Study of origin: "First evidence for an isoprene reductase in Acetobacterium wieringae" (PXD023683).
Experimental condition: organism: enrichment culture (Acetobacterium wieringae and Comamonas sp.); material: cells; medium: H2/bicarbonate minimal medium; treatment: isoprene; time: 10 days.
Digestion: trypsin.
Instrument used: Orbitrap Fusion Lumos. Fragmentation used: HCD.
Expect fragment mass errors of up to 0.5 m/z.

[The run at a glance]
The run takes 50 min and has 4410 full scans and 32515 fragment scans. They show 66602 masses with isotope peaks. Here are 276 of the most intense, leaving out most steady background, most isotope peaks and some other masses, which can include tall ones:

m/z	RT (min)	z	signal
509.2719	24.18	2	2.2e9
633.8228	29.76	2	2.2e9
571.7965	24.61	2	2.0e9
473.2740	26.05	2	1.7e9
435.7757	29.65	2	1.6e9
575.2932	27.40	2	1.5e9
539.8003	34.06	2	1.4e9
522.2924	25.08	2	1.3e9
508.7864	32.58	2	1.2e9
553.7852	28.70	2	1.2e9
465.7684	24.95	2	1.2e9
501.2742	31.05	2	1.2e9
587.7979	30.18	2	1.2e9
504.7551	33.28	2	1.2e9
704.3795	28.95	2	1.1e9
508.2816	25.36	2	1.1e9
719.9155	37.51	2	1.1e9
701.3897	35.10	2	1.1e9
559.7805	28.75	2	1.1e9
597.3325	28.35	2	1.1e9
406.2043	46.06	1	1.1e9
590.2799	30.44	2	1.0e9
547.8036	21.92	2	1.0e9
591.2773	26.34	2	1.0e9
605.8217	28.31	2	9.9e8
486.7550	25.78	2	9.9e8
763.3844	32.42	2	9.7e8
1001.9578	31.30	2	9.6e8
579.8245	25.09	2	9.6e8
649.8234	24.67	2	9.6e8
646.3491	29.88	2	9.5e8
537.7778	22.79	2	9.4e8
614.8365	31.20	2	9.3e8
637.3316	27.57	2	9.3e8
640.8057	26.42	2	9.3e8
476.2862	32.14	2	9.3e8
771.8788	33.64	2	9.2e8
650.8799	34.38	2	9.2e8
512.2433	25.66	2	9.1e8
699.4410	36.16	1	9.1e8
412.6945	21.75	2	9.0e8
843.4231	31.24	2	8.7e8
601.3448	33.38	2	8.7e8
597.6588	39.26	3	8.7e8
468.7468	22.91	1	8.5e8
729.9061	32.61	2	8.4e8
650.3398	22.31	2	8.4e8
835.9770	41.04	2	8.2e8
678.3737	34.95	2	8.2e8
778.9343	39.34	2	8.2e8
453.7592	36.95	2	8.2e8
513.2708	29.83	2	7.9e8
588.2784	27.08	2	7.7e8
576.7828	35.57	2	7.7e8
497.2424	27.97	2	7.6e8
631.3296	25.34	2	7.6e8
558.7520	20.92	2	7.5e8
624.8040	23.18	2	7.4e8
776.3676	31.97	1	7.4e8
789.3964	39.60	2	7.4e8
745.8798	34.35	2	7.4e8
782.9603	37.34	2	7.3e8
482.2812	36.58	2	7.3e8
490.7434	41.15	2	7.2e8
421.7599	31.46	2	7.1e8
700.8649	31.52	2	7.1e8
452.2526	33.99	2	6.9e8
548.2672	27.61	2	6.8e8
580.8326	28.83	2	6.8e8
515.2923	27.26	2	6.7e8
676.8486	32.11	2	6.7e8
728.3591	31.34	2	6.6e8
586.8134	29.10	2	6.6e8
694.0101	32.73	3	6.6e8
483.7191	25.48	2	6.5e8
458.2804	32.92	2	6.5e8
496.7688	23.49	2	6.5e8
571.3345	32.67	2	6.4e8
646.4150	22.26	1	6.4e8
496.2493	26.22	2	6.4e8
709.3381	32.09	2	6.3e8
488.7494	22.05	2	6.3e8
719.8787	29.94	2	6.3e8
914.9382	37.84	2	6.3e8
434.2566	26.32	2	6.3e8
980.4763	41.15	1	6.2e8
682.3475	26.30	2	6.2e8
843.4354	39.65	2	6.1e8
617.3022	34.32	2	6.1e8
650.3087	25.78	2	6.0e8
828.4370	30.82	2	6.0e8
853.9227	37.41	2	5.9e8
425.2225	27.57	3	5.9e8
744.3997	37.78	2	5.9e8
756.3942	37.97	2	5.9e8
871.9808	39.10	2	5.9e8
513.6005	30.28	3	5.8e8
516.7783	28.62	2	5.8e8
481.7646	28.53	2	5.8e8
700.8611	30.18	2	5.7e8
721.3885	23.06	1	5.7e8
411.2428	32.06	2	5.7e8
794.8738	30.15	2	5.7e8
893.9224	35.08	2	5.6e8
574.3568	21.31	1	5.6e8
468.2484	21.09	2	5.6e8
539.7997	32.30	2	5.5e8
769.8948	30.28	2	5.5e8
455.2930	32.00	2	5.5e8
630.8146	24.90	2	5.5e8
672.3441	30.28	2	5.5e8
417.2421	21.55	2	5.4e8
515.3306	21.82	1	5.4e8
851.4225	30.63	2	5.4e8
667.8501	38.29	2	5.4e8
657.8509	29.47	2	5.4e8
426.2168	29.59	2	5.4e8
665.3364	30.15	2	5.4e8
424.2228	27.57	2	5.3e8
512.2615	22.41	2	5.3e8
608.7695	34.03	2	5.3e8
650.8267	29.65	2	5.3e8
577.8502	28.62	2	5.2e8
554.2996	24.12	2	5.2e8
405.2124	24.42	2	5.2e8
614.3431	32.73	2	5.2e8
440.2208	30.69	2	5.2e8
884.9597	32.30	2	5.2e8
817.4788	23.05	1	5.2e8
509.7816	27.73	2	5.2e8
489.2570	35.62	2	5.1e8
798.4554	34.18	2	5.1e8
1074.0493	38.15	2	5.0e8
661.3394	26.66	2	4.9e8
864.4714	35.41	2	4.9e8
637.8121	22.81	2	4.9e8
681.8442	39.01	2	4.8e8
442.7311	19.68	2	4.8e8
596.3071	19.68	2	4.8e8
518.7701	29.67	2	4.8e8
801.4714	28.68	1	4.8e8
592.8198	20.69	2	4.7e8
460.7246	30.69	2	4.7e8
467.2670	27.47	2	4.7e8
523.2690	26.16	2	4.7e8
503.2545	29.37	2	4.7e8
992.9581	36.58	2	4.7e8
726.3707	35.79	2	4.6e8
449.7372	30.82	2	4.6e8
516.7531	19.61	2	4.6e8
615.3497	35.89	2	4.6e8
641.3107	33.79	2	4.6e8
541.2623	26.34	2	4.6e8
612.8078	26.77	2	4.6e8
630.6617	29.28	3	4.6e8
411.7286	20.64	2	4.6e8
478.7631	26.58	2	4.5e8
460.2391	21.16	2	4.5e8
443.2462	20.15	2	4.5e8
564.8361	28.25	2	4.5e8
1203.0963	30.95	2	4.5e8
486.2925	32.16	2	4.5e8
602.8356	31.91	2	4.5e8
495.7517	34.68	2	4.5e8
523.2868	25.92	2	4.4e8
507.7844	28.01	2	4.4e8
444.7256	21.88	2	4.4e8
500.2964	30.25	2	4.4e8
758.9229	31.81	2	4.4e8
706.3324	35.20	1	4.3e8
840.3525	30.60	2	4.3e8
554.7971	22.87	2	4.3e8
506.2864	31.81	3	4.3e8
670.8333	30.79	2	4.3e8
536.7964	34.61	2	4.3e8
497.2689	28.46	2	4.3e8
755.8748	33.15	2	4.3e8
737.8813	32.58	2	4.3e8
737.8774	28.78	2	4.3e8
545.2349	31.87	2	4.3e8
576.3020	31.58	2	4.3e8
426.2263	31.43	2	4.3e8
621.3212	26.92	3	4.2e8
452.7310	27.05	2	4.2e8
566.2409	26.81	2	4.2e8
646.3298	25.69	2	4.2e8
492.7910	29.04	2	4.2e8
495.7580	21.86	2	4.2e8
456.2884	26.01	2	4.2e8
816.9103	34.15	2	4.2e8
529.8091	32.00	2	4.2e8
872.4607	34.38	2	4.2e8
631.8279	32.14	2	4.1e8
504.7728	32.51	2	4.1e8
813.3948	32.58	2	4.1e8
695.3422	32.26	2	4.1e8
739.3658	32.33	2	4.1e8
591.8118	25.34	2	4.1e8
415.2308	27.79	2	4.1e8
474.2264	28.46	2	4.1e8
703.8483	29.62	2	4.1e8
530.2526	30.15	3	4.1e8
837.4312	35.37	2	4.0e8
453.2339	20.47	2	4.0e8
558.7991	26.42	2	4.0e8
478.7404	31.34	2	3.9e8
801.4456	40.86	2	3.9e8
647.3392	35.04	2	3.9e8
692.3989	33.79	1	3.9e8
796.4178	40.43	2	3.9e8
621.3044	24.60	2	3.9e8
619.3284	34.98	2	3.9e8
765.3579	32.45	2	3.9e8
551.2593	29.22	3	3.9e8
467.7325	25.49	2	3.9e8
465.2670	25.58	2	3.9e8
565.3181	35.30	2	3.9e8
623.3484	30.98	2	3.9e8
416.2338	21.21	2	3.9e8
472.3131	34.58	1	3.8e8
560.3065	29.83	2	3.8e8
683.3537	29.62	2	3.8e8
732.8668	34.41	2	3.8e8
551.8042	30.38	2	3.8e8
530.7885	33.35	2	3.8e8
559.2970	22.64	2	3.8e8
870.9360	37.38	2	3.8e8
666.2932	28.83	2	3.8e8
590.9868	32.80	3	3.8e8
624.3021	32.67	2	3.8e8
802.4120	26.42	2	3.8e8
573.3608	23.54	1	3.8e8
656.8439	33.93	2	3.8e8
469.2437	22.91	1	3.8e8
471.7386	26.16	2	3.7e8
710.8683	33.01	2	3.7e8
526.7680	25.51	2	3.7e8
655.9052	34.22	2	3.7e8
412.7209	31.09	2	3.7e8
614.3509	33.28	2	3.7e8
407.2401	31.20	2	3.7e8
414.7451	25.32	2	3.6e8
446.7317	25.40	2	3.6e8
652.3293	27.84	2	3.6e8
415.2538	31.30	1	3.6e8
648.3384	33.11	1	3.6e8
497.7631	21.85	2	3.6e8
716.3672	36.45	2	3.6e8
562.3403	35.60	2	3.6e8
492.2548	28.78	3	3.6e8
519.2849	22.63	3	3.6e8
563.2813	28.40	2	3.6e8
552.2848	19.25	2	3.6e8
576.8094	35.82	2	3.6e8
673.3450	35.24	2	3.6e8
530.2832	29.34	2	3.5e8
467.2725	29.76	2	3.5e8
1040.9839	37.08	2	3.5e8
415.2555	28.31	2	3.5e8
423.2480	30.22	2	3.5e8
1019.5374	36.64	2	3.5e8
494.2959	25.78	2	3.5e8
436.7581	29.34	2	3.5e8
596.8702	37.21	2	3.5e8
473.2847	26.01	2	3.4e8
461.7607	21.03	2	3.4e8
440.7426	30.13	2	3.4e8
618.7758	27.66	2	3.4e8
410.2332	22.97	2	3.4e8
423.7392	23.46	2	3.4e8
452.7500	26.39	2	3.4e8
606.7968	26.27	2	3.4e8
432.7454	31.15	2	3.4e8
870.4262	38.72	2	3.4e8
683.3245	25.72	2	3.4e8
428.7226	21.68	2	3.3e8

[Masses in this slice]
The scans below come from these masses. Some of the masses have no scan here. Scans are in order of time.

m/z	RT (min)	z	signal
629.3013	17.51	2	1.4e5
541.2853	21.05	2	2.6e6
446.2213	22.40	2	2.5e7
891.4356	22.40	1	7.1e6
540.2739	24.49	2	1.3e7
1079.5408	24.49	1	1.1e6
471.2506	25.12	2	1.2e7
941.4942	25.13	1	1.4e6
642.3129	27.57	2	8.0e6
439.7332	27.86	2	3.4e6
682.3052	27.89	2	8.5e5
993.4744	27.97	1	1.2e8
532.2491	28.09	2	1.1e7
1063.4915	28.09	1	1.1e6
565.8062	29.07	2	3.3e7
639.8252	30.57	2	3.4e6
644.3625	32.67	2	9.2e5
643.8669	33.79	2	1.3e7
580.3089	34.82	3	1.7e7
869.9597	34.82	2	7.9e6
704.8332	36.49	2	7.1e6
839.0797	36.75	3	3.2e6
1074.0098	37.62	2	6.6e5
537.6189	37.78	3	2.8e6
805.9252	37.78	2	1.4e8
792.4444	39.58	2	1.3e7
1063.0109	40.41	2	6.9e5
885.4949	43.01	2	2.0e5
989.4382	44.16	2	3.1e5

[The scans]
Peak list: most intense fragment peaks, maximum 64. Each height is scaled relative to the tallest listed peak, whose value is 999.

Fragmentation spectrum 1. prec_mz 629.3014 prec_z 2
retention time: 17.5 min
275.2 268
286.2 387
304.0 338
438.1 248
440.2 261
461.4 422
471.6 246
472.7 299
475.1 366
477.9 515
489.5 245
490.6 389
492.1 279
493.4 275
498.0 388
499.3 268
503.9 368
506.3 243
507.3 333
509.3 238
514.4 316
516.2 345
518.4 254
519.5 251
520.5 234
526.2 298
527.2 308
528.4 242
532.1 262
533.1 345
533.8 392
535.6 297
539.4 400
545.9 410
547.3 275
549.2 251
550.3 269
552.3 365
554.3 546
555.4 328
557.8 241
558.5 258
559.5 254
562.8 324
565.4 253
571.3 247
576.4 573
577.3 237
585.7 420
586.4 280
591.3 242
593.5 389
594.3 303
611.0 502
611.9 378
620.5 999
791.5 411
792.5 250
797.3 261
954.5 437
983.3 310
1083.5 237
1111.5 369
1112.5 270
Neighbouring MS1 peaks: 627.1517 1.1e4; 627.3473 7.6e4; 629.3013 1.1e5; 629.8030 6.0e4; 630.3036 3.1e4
What each peak is: y2 at 275.2, y4 at 461.4, y5 at 576.4, y7 at 791.5, y8 at 954.5, y8^2 at 477.9, y9 at 1083.5, b5 at 554.3, b7 at 797.3, b9 at 983.3, b10 at 1111.5, b3-H2O at 286.2, prec-H2O^2 at 620.5, y5 isotope at 577.3, y7 isotope at 792.5, b10 isotope at 1112.5
Peptide call: SSEYSKN[+0.9840]GEKK (prob. 99%)

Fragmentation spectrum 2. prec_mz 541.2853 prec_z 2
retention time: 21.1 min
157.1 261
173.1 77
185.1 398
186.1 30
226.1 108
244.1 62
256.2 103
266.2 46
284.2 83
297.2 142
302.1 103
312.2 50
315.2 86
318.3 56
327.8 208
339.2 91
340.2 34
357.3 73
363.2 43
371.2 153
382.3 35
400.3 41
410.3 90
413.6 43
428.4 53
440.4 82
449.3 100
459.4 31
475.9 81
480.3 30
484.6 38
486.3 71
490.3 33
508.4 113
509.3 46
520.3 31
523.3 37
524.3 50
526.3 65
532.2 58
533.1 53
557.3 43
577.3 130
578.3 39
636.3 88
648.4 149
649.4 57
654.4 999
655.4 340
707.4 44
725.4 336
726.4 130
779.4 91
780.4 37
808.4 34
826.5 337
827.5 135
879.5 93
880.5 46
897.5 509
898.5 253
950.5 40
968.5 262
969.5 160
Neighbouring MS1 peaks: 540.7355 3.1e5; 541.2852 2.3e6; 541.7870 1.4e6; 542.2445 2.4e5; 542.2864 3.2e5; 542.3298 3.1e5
What each peak is: y2 at 284.2, y3 at 371.2, y4 at 486.3, y5 at 557.3, y6 at 654.4, y6^2 at 327.8, y7 at 725.4, y8 at 826.5, y9 at 897.5, y9^2 at 449.3, y10 at 968.5, b2 at 185.1, b3 at 256.2, b4 at 357.3, b5 at 428.4, y2-H2O at 266.2, y6-H2O at 636.3, y7-H2O at 707.4, y8-H2O at 808.4, y9-H2O at 879.5, y9-H2O^2 at 440.4, y10-H2O at 950.5, y10-H2O^2 at 475.9, b4-H2O at 339.2, b5-H2O at 410.3, a2 at 157.1, a5 at 400.3, y6 isotope at 655.4, y7 isotope at 726.4, y8 isotope at 827.5, y9 isotope at 898.5, y10 isotope at 969.5
Peptide call: IAATAPADSHK (prob. 99%)

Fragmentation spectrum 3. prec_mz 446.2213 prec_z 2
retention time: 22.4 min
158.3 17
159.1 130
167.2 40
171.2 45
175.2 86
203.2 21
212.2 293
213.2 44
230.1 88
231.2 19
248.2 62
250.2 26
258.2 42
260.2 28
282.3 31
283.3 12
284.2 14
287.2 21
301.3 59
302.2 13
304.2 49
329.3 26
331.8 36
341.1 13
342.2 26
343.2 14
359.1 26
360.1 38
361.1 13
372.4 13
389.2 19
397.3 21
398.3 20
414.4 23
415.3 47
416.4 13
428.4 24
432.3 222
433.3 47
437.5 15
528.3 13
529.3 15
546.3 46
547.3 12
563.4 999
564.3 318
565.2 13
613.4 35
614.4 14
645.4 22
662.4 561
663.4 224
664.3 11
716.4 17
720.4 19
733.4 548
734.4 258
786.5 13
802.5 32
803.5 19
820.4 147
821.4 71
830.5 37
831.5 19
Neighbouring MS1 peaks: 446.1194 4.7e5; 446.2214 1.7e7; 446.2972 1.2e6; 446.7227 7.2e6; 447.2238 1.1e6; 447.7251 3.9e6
What each peak is: y1 at 175.2, y2 at 304.2, y3 at 432.3, y4 at 563.4, y4^2 at 282.3, y5 at 662.4, y5^2 at 331.8, y6 at 733.4, y7 at 820.4, b2 at 159.1, b3 at 230.1, b4 at 329.3, y2-NH3 at 287.2, y3-H2O at 414.4, y3-NH3 at 415.3, y4-NH3 at 546.3, y5-NH3 at 645.4, y7-H2O at 802.5, b3-H2O at 212.2, y3-NH3 isotope at 416.4, y3 isotope at 433.3, y4-NH3 isotope at 547.3, y4 isotope at 564.3, y5 isotope at 663.4, y6 isotope at 734.4, y7 isotope at 821.4
Peptide call: ASAVMQER (prob. 99%)

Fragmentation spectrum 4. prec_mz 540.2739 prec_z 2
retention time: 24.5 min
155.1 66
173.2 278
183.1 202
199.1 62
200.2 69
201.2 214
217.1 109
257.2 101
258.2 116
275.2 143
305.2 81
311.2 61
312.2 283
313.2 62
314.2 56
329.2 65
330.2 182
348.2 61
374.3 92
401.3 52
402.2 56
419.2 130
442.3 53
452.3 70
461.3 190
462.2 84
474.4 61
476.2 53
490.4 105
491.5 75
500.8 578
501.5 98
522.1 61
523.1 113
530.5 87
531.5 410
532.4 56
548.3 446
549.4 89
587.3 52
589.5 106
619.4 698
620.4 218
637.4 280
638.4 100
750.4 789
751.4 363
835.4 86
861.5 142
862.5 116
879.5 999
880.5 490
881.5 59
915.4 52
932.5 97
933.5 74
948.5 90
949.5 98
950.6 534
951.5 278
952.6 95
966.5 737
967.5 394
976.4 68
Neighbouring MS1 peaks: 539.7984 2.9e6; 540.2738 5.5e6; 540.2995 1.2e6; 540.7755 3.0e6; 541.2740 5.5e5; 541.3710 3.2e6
What each peak is: y2 at 275.2, y3 at 374.3, y5 at 548.3, y6 at 619.4, y7 at 750.4, y8 at 879.5, y9 at 966.5, b2 at 201.2, b3 at 330.2, b9 at 933.5, y2-H2O at 257.2, y2-NH3 at 258.2, y8-H2O at 861.5, y9-H2O at 948.5, y9-NH3 at 949.5, b2-H2O at 183.1, b3-H2O at 312.2, b9-H2O at 915.4, a2 at 173.2, b4 or y4 at 461.3, prec-H2O^2 at 531.5, y5 isotope at 549.4, y6 isotope at 620.4, y7 isotope at 751.4, y8 isotope at 880.5, y9 isotope at 967.5
Peptide call: LSEMASSVQK (prob. 99%)

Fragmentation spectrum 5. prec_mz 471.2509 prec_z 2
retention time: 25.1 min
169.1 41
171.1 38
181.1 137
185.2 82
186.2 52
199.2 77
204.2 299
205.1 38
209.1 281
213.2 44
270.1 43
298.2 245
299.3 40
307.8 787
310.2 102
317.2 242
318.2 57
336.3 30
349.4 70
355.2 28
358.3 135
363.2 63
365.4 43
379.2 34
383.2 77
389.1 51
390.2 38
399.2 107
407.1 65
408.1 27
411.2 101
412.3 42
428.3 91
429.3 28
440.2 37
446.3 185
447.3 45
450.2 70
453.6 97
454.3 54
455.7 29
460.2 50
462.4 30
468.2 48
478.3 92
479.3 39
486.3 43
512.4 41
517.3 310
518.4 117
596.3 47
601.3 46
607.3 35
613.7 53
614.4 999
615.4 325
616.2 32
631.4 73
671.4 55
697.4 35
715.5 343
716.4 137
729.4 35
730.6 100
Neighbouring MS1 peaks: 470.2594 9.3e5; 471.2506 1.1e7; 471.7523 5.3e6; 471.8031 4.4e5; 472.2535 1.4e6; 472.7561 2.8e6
What each peak is: y2 at 204.2, y3 at 317.2, y4 at 446.3, y5 at 517.3, y6 at 614.4, y6^2 at 307.8, y7 at 715.5, y7^2 at 358.3, y4-H2O at 428.3, y6-H2O at 596.3, y7-H2O at 697.4, b2-H2O at 209.1, b3-H2O at 310.2, b5-H2O at 478.3, b6-H2O at 607.3, a2 at 199.2, a5 at 468.2, y4 isotope at 447.3, b5-H2O isotope at 479.3, y5 isotope at 518.4, y6 isotope at 615.4, y7 isotope at 716.4
Peptide call: EPTPAEIGK (prob. 99%)

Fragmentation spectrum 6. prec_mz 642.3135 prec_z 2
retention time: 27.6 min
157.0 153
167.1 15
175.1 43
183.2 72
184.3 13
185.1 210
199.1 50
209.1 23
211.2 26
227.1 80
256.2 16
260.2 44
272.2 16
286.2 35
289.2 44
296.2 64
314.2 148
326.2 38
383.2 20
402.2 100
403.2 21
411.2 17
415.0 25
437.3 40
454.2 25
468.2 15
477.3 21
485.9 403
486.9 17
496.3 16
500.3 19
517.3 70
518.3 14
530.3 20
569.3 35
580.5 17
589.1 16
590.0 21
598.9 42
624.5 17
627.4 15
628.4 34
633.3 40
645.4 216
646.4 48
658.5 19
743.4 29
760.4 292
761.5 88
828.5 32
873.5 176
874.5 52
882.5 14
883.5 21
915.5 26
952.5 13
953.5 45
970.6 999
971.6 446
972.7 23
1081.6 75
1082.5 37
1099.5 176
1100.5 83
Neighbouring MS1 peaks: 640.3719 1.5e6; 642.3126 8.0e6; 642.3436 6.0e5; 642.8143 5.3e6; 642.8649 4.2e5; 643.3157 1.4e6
What each peak is: y1 at 175.1, y2 at 289.2, y3 at 402.2, y4 at 517.3, y5 at 645.4, y6 at 760.4, y7 at 873.5, y7^2 at 437.3, y8 at 970.6, y8^2 at 485.9, y9 at 1099.5, y10^2 at 598.9, b2 at 185.1, b3 at 314.2, b4 at 411.2, y5-H2O at 627.4, y5-NH3 at 628.4, y6-NH3 at 743.4, y8-H2O at 952.5, y8-NH3 at 953.5, b2-H2O at 167.1, b3-H2O at 296.2, a2 at 157.0, a3 at 286.2, a4 at 383.2, prec-H2O^2 at 633.3, y3 isotope at 403.2, y4 isotope at 518.3, y5 isotope at 646.4, y6 isotope at 761.5, y7 isotope at 874.5, y8 isotope at 971.6, y9 isotope at 1100.5
Peptide call: SPEPLDQDINR (prob. 99%)

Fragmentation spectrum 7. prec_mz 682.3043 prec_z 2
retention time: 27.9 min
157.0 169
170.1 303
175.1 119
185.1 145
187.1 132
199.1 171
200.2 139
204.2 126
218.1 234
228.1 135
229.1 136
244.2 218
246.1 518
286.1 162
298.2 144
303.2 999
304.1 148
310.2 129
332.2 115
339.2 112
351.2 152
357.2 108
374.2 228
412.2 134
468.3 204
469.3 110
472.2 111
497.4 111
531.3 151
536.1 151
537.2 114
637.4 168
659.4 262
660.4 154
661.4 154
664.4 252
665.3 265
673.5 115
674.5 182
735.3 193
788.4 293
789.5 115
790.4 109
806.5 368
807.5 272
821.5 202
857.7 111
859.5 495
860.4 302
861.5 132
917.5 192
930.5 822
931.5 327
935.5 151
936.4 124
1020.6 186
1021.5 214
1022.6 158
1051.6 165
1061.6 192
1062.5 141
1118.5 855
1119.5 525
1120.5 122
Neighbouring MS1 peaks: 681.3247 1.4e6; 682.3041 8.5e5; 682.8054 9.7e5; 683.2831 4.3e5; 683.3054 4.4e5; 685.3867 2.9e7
What each peak is: y1 at 175.1, y4 at 531.3, y5 at 659.4, y6 at 788.4, y7 at 859.5, y8 at 930.5, y9 at 1061.6, y10 at 1118.5, b2 at 246.1, b2-H2O at 228.1, b2-NH3 at 229.1, b3-NH3 at 286.1, a2 at 218.1, y2 or b3 at 303.2, prec-H2O^2 at 673.5, y6 isotope at 789.5, y7 isotope at 860.4, y8 isotope at 931.5, y9 isotope at 1062.5, y10 isotope at 1119.5
Peptide call: NMGMAAEQIDQR (prob. 90%)

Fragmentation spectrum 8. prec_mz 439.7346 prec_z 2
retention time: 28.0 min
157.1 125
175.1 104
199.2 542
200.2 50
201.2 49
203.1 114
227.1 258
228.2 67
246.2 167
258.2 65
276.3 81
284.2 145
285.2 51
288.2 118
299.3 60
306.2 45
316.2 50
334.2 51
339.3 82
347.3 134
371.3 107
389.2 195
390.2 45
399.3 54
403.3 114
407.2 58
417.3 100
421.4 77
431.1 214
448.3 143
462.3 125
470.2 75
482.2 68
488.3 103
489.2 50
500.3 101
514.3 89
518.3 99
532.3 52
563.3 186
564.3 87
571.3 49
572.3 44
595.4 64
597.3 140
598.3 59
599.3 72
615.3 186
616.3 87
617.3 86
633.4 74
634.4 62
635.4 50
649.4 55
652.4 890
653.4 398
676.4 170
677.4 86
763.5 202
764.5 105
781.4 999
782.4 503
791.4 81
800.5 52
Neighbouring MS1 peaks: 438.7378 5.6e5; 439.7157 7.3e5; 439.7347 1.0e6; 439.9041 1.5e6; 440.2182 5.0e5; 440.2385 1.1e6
What each peak is: y2 at 246.2, y3 at 347.3, y4 at 448.3, y5 at 595.4, y6 at 652.4, y7 at 781.4, b2 at 227.1, b3 at 284.2, b5 at 532.3, b6 at 633.4, y7-H2O at 763.5, b5-H2O at 514.3, b6-H2O at 615.3, a2 at 199.2, a4 at 403.3, prec-H2O^2 at 431.1, b6-H2O isotope at 616.3, y6 isotope at 653.4, y7-H2O isotope at 764.5, y7 isotope at 782.4
Peptide call: PEGFTTVK (prob. 99%)

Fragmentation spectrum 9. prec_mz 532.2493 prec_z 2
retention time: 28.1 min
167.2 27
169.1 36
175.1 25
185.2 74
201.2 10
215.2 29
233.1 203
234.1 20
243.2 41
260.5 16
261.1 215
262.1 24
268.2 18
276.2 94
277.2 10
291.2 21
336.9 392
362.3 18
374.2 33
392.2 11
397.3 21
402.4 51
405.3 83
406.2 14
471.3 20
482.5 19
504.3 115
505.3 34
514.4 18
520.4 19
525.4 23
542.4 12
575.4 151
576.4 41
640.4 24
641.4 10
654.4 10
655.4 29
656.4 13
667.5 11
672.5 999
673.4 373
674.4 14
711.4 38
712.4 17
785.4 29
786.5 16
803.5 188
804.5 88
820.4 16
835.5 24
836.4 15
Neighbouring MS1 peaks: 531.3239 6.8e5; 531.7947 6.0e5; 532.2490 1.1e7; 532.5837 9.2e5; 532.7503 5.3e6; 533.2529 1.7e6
What each peak is: y1 at 175.1, y2 at 276.2, y3 at 405.3, y4 at 504.3, y5 at 575.4, y6 at 672.5, y6^2 at 336.9, y7 at 803.5, y7^2 at 402.4, b2 at 261.1, y6-NH3 at 655.4, y7-H2O at 785.4, b2-H2O at 243.2, b3-H2O at 374.2, a2 at 233.1, y3 isotope at 406.2, y4 isotope at 505.3, y5 isotope at 576.4, y6-NH3 isotope at 656.4, y6 isotope at 673.4, y7 isotope at 804.5
Peptide call: EMMPAVETR (prob. 99%)

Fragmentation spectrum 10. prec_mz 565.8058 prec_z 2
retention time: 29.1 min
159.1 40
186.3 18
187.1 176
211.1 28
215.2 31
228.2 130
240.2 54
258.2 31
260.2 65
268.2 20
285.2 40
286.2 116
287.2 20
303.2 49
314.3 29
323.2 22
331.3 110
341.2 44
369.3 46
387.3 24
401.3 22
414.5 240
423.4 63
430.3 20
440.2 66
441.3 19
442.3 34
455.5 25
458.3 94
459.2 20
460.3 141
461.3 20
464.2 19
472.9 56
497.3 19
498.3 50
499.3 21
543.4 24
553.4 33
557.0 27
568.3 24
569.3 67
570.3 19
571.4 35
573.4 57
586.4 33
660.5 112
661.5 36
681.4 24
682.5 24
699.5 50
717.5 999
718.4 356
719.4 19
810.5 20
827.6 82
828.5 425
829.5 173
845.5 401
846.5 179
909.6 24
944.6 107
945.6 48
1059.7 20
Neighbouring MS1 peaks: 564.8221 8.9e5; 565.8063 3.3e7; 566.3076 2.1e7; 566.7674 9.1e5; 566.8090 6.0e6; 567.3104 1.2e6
What each peak is: y2 at 260.2, y3 at 331.3, y4 at 460.3, y5 at 573.4, y6 at 660.5, y7 at 717.5, y8 at 845.5, y8^2 at 423.4, y9 at 944.6, y9^2 at 472.9, y10 at 1059.7, b2 at 187.1, b3 at 286.2, y3-NH3 at 314.3, y4-H2O at 442.3, y7-H2O at 699.5, y8-H2O at 827.6, y8-NH3 at 828.5, b3-H2O at 268.2, a2 at 159.1, a3 at 258.2, y8-H2O^2 or b4 at 414.5, prec-H2O^2 at 557.0, y4 isotope at 461.3, y6 isotope at 661.5, y7 isotope at 718.4, y8-NH3 isotope at 829.5, y8 isotope at 846.5, y9 isotope at 945.6
Peptide call: ADVQGSIEAIK (prob. 99%)

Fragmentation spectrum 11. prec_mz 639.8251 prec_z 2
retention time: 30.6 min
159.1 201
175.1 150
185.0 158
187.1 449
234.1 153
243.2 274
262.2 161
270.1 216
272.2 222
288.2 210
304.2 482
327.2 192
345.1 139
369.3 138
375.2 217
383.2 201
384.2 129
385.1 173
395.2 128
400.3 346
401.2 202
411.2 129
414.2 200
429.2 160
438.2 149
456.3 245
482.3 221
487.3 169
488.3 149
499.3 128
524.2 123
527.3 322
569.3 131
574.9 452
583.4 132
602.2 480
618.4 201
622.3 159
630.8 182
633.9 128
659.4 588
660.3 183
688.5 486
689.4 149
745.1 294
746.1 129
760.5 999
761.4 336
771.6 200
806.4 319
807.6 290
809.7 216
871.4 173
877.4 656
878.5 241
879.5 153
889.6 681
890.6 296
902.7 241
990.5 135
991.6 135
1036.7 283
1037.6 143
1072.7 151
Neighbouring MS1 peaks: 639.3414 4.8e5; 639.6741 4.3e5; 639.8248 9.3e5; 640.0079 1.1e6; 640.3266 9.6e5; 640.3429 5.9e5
What each peak is: y1 at 175.1, y2 at 262.2, y3 at 375.2, y4 at 488.3, y6 at 659.4, y7 at 760.5, y8 at 889.6, y9 at 1036.7, b3 at 243.2, prec-H2O^2 at 630.8, y7 isotope at 761.4, y8 isotope at 890.6, y9 isotope at 1037.6
Peptide call: GANFETGNIISR (prob. 99%)

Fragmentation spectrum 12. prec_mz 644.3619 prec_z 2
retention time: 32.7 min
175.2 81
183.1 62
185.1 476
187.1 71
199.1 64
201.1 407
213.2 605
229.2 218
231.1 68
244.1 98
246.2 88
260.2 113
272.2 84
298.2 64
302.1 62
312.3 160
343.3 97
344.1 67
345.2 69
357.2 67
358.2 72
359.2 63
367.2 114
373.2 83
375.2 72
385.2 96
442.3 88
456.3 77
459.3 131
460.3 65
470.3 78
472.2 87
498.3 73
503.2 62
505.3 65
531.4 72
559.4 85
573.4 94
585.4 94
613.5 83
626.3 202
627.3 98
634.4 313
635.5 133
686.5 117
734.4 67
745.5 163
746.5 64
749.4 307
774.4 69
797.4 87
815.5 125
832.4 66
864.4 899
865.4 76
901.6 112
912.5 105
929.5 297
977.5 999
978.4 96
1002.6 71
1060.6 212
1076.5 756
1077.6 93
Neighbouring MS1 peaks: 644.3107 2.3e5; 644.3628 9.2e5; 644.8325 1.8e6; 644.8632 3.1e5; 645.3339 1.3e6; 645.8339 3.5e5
What each peak is: y2 at 246.2, y4 at 472.2, y5 at 559.4, y7 at 745.5, y7^2 at 373.2, y9 at 901.6, y10 at 1002.6, b10 at 929.5, y2-NH3 at 229.2, b10-NH3 at 912.5, y7 isotope at 746.5
Peptide call: GIDTGVAN[+0.9840]SILVK (prob. 60%)

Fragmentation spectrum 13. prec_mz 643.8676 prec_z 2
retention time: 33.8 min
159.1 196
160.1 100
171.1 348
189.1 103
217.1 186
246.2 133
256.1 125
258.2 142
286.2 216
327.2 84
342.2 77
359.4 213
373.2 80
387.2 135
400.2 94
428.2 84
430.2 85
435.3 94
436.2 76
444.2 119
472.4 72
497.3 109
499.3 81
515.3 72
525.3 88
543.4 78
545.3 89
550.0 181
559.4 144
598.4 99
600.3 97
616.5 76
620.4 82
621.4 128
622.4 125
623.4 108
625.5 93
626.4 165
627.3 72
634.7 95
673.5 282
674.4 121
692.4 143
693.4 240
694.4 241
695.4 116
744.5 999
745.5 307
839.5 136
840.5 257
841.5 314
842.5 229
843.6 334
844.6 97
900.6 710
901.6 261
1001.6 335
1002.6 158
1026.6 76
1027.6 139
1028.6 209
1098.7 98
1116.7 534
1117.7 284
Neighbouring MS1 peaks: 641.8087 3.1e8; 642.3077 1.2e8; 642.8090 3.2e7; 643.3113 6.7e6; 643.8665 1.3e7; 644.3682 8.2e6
What each peak is: y2 at 246.2, y3 at 359.4, y4 at 472.4, y5 at 559.4, y6 at 673.5, y7 at 744.5, y7^2 at 373.2, y8 at 843.6, y9 at 900.6, y10 at 1001.6, y11 at 1116.7, b2 at 171.1, b3 at 286.2, b4 at 387.2, b5 at 444.2, b6 at 543.4, y3-NH3 at 342.2, y11-H2O at 1098.7, b6-H2O at 525.3, a3 at 258.2, a6 at 515.3, y6 isotope at 674.4, y7 isotope at 745.5, y8 isotope at 844.6, y9 isotope at 901.6, y10 isotope at 1002.6, y11 isotope at 1117.7
Peptide call: GIDTGVANSILVK (prob. 99%)

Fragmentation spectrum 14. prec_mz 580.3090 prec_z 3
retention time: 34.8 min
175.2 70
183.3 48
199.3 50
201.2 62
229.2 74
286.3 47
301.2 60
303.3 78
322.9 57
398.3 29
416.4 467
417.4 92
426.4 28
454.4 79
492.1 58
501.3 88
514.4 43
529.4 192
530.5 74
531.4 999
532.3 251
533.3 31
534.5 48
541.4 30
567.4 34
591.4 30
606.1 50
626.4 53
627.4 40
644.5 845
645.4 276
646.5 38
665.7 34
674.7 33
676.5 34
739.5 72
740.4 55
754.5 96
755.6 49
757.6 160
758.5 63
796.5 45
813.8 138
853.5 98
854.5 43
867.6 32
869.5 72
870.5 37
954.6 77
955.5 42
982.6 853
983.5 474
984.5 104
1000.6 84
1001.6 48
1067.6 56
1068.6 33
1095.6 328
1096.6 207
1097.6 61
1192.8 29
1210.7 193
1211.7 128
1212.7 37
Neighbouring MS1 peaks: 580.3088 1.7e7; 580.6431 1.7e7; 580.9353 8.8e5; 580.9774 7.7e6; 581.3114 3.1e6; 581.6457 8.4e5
What each peak is: y1 at 175.2, y2 at 303.3, y3 at 416.4, y4 at 531.4, y5 at 644.5, y5^2 at 322.9, y6 at 757.6, y9 at 1000.6, y11 at 1210.7, y11^2 at 606.1, y12^2 at 674.7, y14^2 at 813.8, b2 at 229.2, b4 at 529.4, b6 at 739.5, b7 at 796.5, b8 at 853.5, b9 at 982.6, b10 at 1095.6, y2-NH3 at 286.3, y3-H2O at 398.3, y4-NH3 at 514.4, y11-H2O at 1192.8, a2 at 201.2, y3 isotope at 417.4, b4 isotope at 530.5, y4 isotope at 532.3, y5 isotope at 645.4, y6 isotope at 758.5, b8 isotope at 854.5, b9 isotope at 983.5, y9 isotope at 1001.6, b10 isotope at 1096.6, y11 isotope at 1211.7
Peptide call: IDYHPIGGEIIDLQR (prob. 99%)

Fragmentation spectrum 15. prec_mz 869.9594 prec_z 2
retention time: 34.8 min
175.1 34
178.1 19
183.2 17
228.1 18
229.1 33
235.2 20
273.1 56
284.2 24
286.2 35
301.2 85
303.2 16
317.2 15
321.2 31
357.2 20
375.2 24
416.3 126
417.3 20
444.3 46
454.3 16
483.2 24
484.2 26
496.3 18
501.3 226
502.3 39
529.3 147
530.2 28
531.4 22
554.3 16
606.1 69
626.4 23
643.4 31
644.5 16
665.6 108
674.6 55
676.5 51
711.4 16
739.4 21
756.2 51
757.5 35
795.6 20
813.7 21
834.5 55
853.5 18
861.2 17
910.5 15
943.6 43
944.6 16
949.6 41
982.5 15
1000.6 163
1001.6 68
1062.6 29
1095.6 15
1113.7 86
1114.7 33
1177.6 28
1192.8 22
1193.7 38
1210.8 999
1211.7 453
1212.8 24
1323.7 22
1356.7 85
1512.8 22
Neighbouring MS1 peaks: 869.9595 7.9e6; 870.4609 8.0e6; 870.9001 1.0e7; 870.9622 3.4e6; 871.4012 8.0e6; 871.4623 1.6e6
Same neutral mass as scan 14, in a different charge state and at about the same time. Shared peaks include scan 14's y4, y5, y6, y9, y11, y11^2, y12^2 and y14^2.
What each peak is: y1 at 175.1, y2 at 303.2, y3 at 416.3, y4 at 531.4, y5 at 644.5, y6 at 757.5, y8 at 943.6, y9 at 1000.6, y10 at 1113.7, y11 at 1210.8, y11^2 at 606.1, y12^2 at 674.6, y14^2 at 813.7, b2 at 229.1, b4 at 529.3, b5 at 626.4, b8 at 853.5, b12 at 1323.7, y2-NH3 at 286.2, y11-H2O at 1192.8, y11-NH3 at 1193.7, y12-H2O^2 at 665.6, b3-NH3 at 375.2, a4 at 501.3, y3 isotope at 417.3, b4 isotope at 530.2, y8 isotope at 944.6, y9 isotope at 1001.6, y10 isotope at 1114.7, y11 isotope at 1211.7
Peptide call: IDYHPIGGEIIDLQR (prob. 99%)

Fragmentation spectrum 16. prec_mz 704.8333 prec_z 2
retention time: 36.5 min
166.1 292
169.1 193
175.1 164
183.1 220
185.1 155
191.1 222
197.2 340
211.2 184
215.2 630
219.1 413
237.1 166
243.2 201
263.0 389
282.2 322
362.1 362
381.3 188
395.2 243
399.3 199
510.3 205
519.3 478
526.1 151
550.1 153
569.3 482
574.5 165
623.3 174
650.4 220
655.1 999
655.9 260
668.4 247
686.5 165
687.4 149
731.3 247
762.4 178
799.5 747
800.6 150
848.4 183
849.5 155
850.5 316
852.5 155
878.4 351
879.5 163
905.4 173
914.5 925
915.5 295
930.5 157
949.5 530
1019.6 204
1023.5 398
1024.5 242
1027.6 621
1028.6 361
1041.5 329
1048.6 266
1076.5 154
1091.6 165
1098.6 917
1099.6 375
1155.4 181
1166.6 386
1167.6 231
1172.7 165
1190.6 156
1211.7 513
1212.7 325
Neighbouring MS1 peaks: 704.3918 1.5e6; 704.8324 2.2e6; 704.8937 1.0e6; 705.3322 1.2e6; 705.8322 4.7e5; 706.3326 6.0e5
What each peak is: y1 at 166.1, y2 at 237.1, y7 at 762.4, y11 at 1166.6, b2 at 243.2, b10 at 1041.5, b11 at 1172.7, y2-H2O at 219.1, b10-H2O at 1023.5, a2 at 215.2, b10-H2O isotope at 1024.5, y11 isotope at 1167.6
Peptide call: EIAGYIHEGAMAF (prob. 60%)

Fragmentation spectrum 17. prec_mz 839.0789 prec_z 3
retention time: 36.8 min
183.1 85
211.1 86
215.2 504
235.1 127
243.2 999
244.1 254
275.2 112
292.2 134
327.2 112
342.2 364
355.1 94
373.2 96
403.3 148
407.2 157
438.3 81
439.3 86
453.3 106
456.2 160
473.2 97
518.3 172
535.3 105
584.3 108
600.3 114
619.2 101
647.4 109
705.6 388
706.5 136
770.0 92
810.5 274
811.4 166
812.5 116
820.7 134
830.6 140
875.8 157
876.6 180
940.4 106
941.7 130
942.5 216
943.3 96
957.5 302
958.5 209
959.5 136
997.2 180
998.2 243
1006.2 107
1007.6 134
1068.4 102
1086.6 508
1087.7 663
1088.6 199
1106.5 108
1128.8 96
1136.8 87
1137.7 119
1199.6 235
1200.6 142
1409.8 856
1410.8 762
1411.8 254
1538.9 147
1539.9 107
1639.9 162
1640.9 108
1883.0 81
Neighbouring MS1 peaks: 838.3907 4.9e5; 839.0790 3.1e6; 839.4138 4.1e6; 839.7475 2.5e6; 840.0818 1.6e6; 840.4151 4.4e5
What each peak is: y2 at 275.2, y3 at 403.3, y4 at 518.3, y5 at 647.4, y6 at 810.5, y7 at 957.5, y8 at 1086.6, y9 at 1199.6, y9^2 at 600.3, y11 at 1409.8, y11^2 at 705.6, y12 at 1538.9, y12^2 at 770.0, y13 at 1639.9, y13^2 at 820.7, y15 at 1883.0, y16^2 at 1006.2, y17^2 at 1087.7, b2 at 243.2, b3 at 342.2, b9 at 1106.5, y7-NH3 at 940.4, y16-H2O^2 at 997.2, a2 at 215.2, y6 isotope at 811.4, y7 isotope at 958.5, y9 isotope at 1200.6, y11 isotope at 1410.8, y12 isotope at 1539.9, y13 isotope at 1640.9
Peptide call: IEVYQDQTEPLIEFYEDKQK (prob. 99%)

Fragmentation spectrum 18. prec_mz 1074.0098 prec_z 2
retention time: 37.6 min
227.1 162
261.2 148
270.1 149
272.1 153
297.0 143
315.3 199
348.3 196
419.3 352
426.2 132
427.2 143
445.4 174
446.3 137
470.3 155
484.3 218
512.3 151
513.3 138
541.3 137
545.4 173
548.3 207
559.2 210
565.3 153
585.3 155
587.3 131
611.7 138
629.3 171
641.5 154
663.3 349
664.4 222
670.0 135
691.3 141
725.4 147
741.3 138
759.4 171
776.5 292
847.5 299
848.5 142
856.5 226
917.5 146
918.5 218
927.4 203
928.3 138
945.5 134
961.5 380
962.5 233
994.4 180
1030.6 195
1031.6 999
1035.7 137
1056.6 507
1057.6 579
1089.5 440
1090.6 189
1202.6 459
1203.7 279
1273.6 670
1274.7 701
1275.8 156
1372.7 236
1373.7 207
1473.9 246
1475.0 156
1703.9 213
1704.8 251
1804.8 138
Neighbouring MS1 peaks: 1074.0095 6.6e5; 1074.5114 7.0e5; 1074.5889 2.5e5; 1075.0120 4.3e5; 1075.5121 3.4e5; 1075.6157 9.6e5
What each peak is: y2 at 261.2, y3 at 348.3, y4 at 419.3, y5 at 548.3, y6 at 663.3, y7 at 776.5, y8 at 847.5, y9 at 961.5, y10 at 1089.5, y10^2 at 545.4, y11 at 1202.6, y12 at 1273.6, y13 at 1372.7, y14 at 1473.9, y16 at 1703.9, y17 at 1804.8, b6 at 559.2, b10 at 945.5, y7-NH3 at 759.4, b5-H2O at 426.2, b6-H2O at 541.3, b9-H2O at 856.5, b10-H2O at 927.4, a4 at 315.3, y8 isotope at 848.5, b10-H2O isotope at 928.3, y9 isotope at 962.5, y10 isotope at 1090.6, y11 isotope at 1203.7, y13 isotope at 1373.7, y14 isotope at 1475.0, y16 isotope at 1704.8
Peptide call: GDGLTDDTVALQNAIDEASNK (prob. 99%)

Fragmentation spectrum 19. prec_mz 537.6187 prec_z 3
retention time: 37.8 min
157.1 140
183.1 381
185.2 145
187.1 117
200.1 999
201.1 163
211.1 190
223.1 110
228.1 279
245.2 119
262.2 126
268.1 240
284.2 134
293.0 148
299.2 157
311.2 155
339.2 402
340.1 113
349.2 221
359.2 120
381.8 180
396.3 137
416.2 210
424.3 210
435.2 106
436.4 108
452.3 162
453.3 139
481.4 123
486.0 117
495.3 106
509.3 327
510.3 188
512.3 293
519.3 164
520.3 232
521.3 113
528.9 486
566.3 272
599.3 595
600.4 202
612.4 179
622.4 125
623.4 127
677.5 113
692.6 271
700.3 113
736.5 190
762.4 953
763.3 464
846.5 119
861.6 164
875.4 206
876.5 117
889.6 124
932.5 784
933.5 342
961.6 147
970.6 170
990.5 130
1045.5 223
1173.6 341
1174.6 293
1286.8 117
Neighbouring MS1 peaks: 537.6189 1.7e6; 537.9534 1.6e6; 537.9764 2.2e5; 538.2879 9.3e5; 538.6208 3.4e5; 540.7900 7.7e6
What each peak is: y2 at 262.2, y3 at 349.2, y4 at 512.3, y5 at 599.3, y6 at 762.4, y6^2 at 381.8, y7 at 875.4, y8 at 932.5, y9 at 1045.5, y11 at 1173.6, y12 at 1286.8, y13^2 at 692.6, b2 at 228.1, b5 at 495.3, b6 at 566.3, b8 at 736.5, b2-NH3 at 211.1, b9-H2O^2 at 416.2, a2 at 200.1, y5 isotope at 600.4, y6 isotope at 763.3, y7 isotope at 876.5, y8 isotope at 933.5, y11 isotope at 1174.6
Peptide call: NIPLGAIGIYSYSDK (prob. 99%)

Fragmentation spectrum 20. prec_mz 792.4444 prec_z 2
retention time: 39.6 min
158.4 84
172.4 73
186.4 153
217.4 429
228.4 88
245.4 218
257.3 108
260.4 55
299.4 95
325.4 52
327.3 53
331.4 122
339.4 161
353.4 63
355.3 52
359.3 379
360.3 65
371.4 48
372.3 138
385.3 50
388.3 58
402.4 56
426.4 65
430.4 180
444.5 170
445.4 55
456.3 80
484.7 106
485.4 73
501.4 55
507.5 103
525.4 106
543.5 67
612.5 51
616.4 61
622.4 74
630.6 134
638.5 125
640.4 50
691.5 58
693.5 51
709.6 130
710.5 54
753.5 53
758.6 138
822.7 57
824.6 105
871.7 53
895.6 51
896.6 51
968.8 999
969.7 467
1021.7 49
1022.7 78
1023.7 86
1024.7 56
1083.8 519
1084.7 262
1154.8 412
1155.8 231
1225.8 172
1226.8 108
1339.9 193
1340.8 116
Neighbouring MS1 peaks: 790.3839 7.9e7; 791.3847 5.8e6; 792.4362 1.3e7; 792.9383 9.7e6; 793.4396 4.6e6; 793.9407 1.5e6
What each peak is: y2 at 260.4, y3 at 331.4, y4 at 444.5, y5 at 543.5, y6 at 630.6, y7 at 758.6, y8 at 871.7, y9 at 968.8, y10 at 1083.8, y11 at 1154.8, y12 at 1225.8, y13 at 1339.9, b2 at 245.4, b3 at 359.3, b4 at 430.4, b5 at 501.4, b6 at 616.4, y4-H2O at 426.4, y5-H2O at 525.4, y6-H2O at 612.5, b10-H2O at 1023.7, a2 at 217.4, a4 at 402.4, b3 isotope at 360.3, y4 isotope at 445.4, y9 isotope at 969.7, y10 isotope at 1084.7, y11 isotope at 1155.8, y12 isotope at 1226.8, y13 isotope at 1340.8
Peptide call: MLNAADPIQSVIALK (prob. 99%)

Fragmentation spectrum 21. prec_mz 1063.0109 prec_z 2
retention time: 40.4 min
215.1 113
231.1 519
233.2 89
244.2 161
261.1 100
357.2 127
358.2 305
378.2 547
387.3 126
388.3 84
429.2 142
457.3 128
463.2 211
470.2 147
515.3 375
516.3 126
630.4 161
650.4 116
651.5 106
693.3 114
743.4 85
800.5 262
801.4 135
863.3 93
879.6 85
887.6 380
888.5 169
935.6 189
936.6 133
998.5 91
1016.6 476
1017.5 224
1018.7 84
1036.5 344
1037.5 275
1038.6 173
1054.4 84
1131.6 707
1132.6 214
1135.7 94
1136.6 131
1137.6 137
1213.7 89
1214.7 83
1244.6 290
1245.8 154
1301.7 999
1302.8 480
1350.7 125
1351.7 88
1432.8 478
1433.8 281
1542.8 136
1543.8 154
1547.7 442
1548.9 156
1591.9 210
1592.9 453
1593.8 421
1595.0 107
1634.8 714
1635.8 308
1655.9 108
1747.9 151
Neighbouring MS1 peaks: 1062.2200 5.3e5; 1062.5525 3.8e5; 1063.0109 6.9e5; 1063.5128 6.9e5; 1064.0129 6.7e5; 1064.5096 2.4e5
What each peak is: y3 at 387.3, y4 at 515.3, y5 at 630.4, y6 at 743.4, y7 at 800.5, y8 at 887.6, y9 at 1016.6, y10 at 1131.6, y11 at 1244.6, y12 at 1301.7, y13 at 1432.8, y14 at 1547.7, y15 at 1634.8, y16 at 1747.9, b2 at 231.1, b3 at 378.2, b6 at 693.3, y9-H2O at 998.5, b8-H2O at 863.3, a4 at 463.2, y4 isotope at 516.3, y7 isotope at 801.4, y8 isotope at 888.5, y9 isotope at 1017.5, y10 isotope at 1132.6, y11 isotope at 1245.8, y12 isotope at 1302.8, y13 isotope at 1433.8, y14 isotope at 1548.9, y15 isotope at 1635.8
Peptide call: TEFLSDMGLDESGLDQVIR (prob. 99%)

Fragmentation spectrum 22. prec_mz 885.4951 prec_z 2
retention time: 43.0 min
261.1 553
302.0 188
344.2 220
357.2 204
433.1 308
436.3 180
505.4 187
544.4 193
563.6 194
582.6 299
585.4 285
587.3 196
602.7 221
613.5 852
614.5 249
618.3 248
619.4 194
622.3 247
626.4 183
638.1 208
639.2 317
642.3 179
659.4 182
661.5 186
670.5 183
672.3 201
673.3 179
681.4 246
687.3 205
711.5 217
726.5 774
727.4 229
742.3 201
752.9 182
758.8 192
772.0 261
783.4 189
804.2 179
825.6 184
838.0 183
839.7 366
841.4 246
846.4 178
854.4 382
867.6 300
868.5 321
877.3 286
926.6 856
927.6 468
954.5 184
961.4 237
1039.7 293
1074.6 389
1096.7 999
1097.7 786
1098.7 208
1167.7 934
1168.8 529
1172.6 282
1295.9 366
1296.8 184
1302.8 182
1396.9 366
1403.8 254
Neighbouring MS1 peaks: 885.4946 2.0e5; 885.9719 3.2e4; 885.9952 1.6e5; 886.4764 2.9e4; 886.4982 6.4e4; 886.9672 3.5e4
What each peak is: y5 at 613.5, y6 at 726.5, y7 at 839.7, y8 at 926.6, y9 at 1039.7, y10 at 1096.7, y11 at 1167.7, y12 at 1295.9, y13 at 1396.9, b2 at 261.1, b5-H2O at 585.4, y5 isotope at 614.5, y6 isotope at 727.4, y8 isotope at 927.6, y10 isotope at 1097.7, y11 isotope at 1168.8, y12 isotope at 1296.8
Peptide call: MELTQAGLSILPIIDR (prob. 99%)

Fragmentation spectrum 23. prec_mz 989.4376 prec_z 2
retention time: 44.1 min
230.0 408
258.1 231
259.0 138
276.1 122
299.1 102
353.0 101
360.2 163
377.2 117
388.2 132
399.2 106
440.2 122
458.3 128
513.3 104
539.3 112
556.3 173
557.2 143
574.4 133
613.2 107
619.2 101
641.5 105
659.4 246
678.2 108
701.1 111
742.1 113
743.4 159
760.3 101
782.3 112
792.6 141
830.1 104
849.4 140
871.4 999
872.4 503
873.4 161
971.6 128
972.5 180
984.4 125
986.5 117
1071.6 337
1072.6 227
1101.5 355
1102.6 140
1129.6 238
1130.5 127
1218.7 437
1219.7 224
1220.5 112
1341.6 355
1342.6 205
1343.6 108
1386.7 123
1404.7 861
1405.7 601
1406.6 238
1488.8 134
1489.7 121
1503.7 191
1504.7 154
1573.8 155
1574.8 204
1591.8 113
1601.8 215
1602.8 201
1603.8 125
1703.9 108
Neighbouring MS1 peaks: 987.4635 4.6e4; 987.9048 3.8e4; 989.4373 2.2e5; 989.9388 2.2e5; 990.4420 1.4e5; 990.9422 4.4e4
What each peak is: y2 at 276.1, y3 at 377.2, y7 at 871.4, y8 at 984.4, y9 at 1071.6, y10 at 1218.7, y12 at 1404.7, y13 at 1503.7, b4 at 388.2, b6 at 574.4, b8 at 760.3, b13 at 1341.6, b14 at 1488.8, b15 at 1601.8, y2-H2O at 258.1, b5-NH3 at 458.3, b6-H2O at 556.3, b8-NH3 at 743.4, y3-NH3 or a4 at 360.2, y14-NH3 or a15 at 1573.8, y7 isotope at 872.4, y9 isotope at 1072.6, y10 isotope at 1219.7, b13 isotope at 1342.6, y12 isotope at 1405.7, b14 isotope at 1489.7, y13 isotope at 1504.7, b15 isotope at 1602.8
Peptide call: SANDSVGEFSIPDFLTQE plus a sodium ion in place of a proton (+21.982 Da), site not determined (prob. 90%)

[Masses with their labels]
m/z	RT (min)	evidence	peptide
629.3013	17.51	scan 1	SSEYSKN[+0.9840]GEKK
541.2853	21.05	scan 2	IAATAPADSHK
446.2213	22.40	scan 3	ASAVMQER
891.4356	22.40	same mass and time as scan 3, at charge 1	ASAVMQER
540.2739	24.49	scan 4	LSEMASSVQK
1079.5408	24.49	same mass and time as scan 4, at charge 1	LSEMASSVQK
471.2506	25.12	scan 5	EPTPAEIGK
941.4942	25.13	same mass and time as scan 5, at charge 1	EPTPAEIGK
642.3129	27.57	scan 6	SPEPLDQDINR
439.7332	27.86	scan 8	PEGFTTVK
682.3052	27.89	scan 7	NMGMAAEQIDQR
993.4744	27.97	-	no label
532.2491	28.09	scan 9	EMMPAVETR
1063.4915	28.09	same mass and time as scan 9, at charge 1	EMMPAVETR
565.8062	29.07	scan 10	ADVQGSIEAIK
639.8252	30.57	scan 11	GANFETGNIISR
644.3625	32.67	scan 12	GIDTGVAN[+0.9840]SILVK (uncertain)
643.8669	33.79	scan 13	GIDTGVANSILVK
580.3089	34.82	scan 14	IDYHPIGGEIIDLQR
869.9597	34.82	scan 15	IDYHPIGGEIIDLQR
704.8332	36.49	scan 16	EIAGYIHEGAMAF (uncertain)
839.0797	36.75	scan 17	IEVYQDQTEPLIEFYEDKQK
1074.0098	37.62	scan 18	GDGLTDDTVALQNAIDEASNK
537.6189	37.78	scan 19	NIPLGAIGIYSYSDK
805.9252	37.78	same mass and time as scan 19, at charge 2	NIPLGAIGIYSYSDK
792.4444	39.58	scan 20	MLNAADPIQSVIALK
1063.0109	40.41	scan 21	TEFLSDMGLDESGLDQVIR
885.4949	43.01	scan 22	MELTQAGLSILPIIDR
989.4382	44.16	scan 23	SANDSVGEFSIPDFLTQE with a sodium ion in place of a proton (+21.982 Da); the site is not settled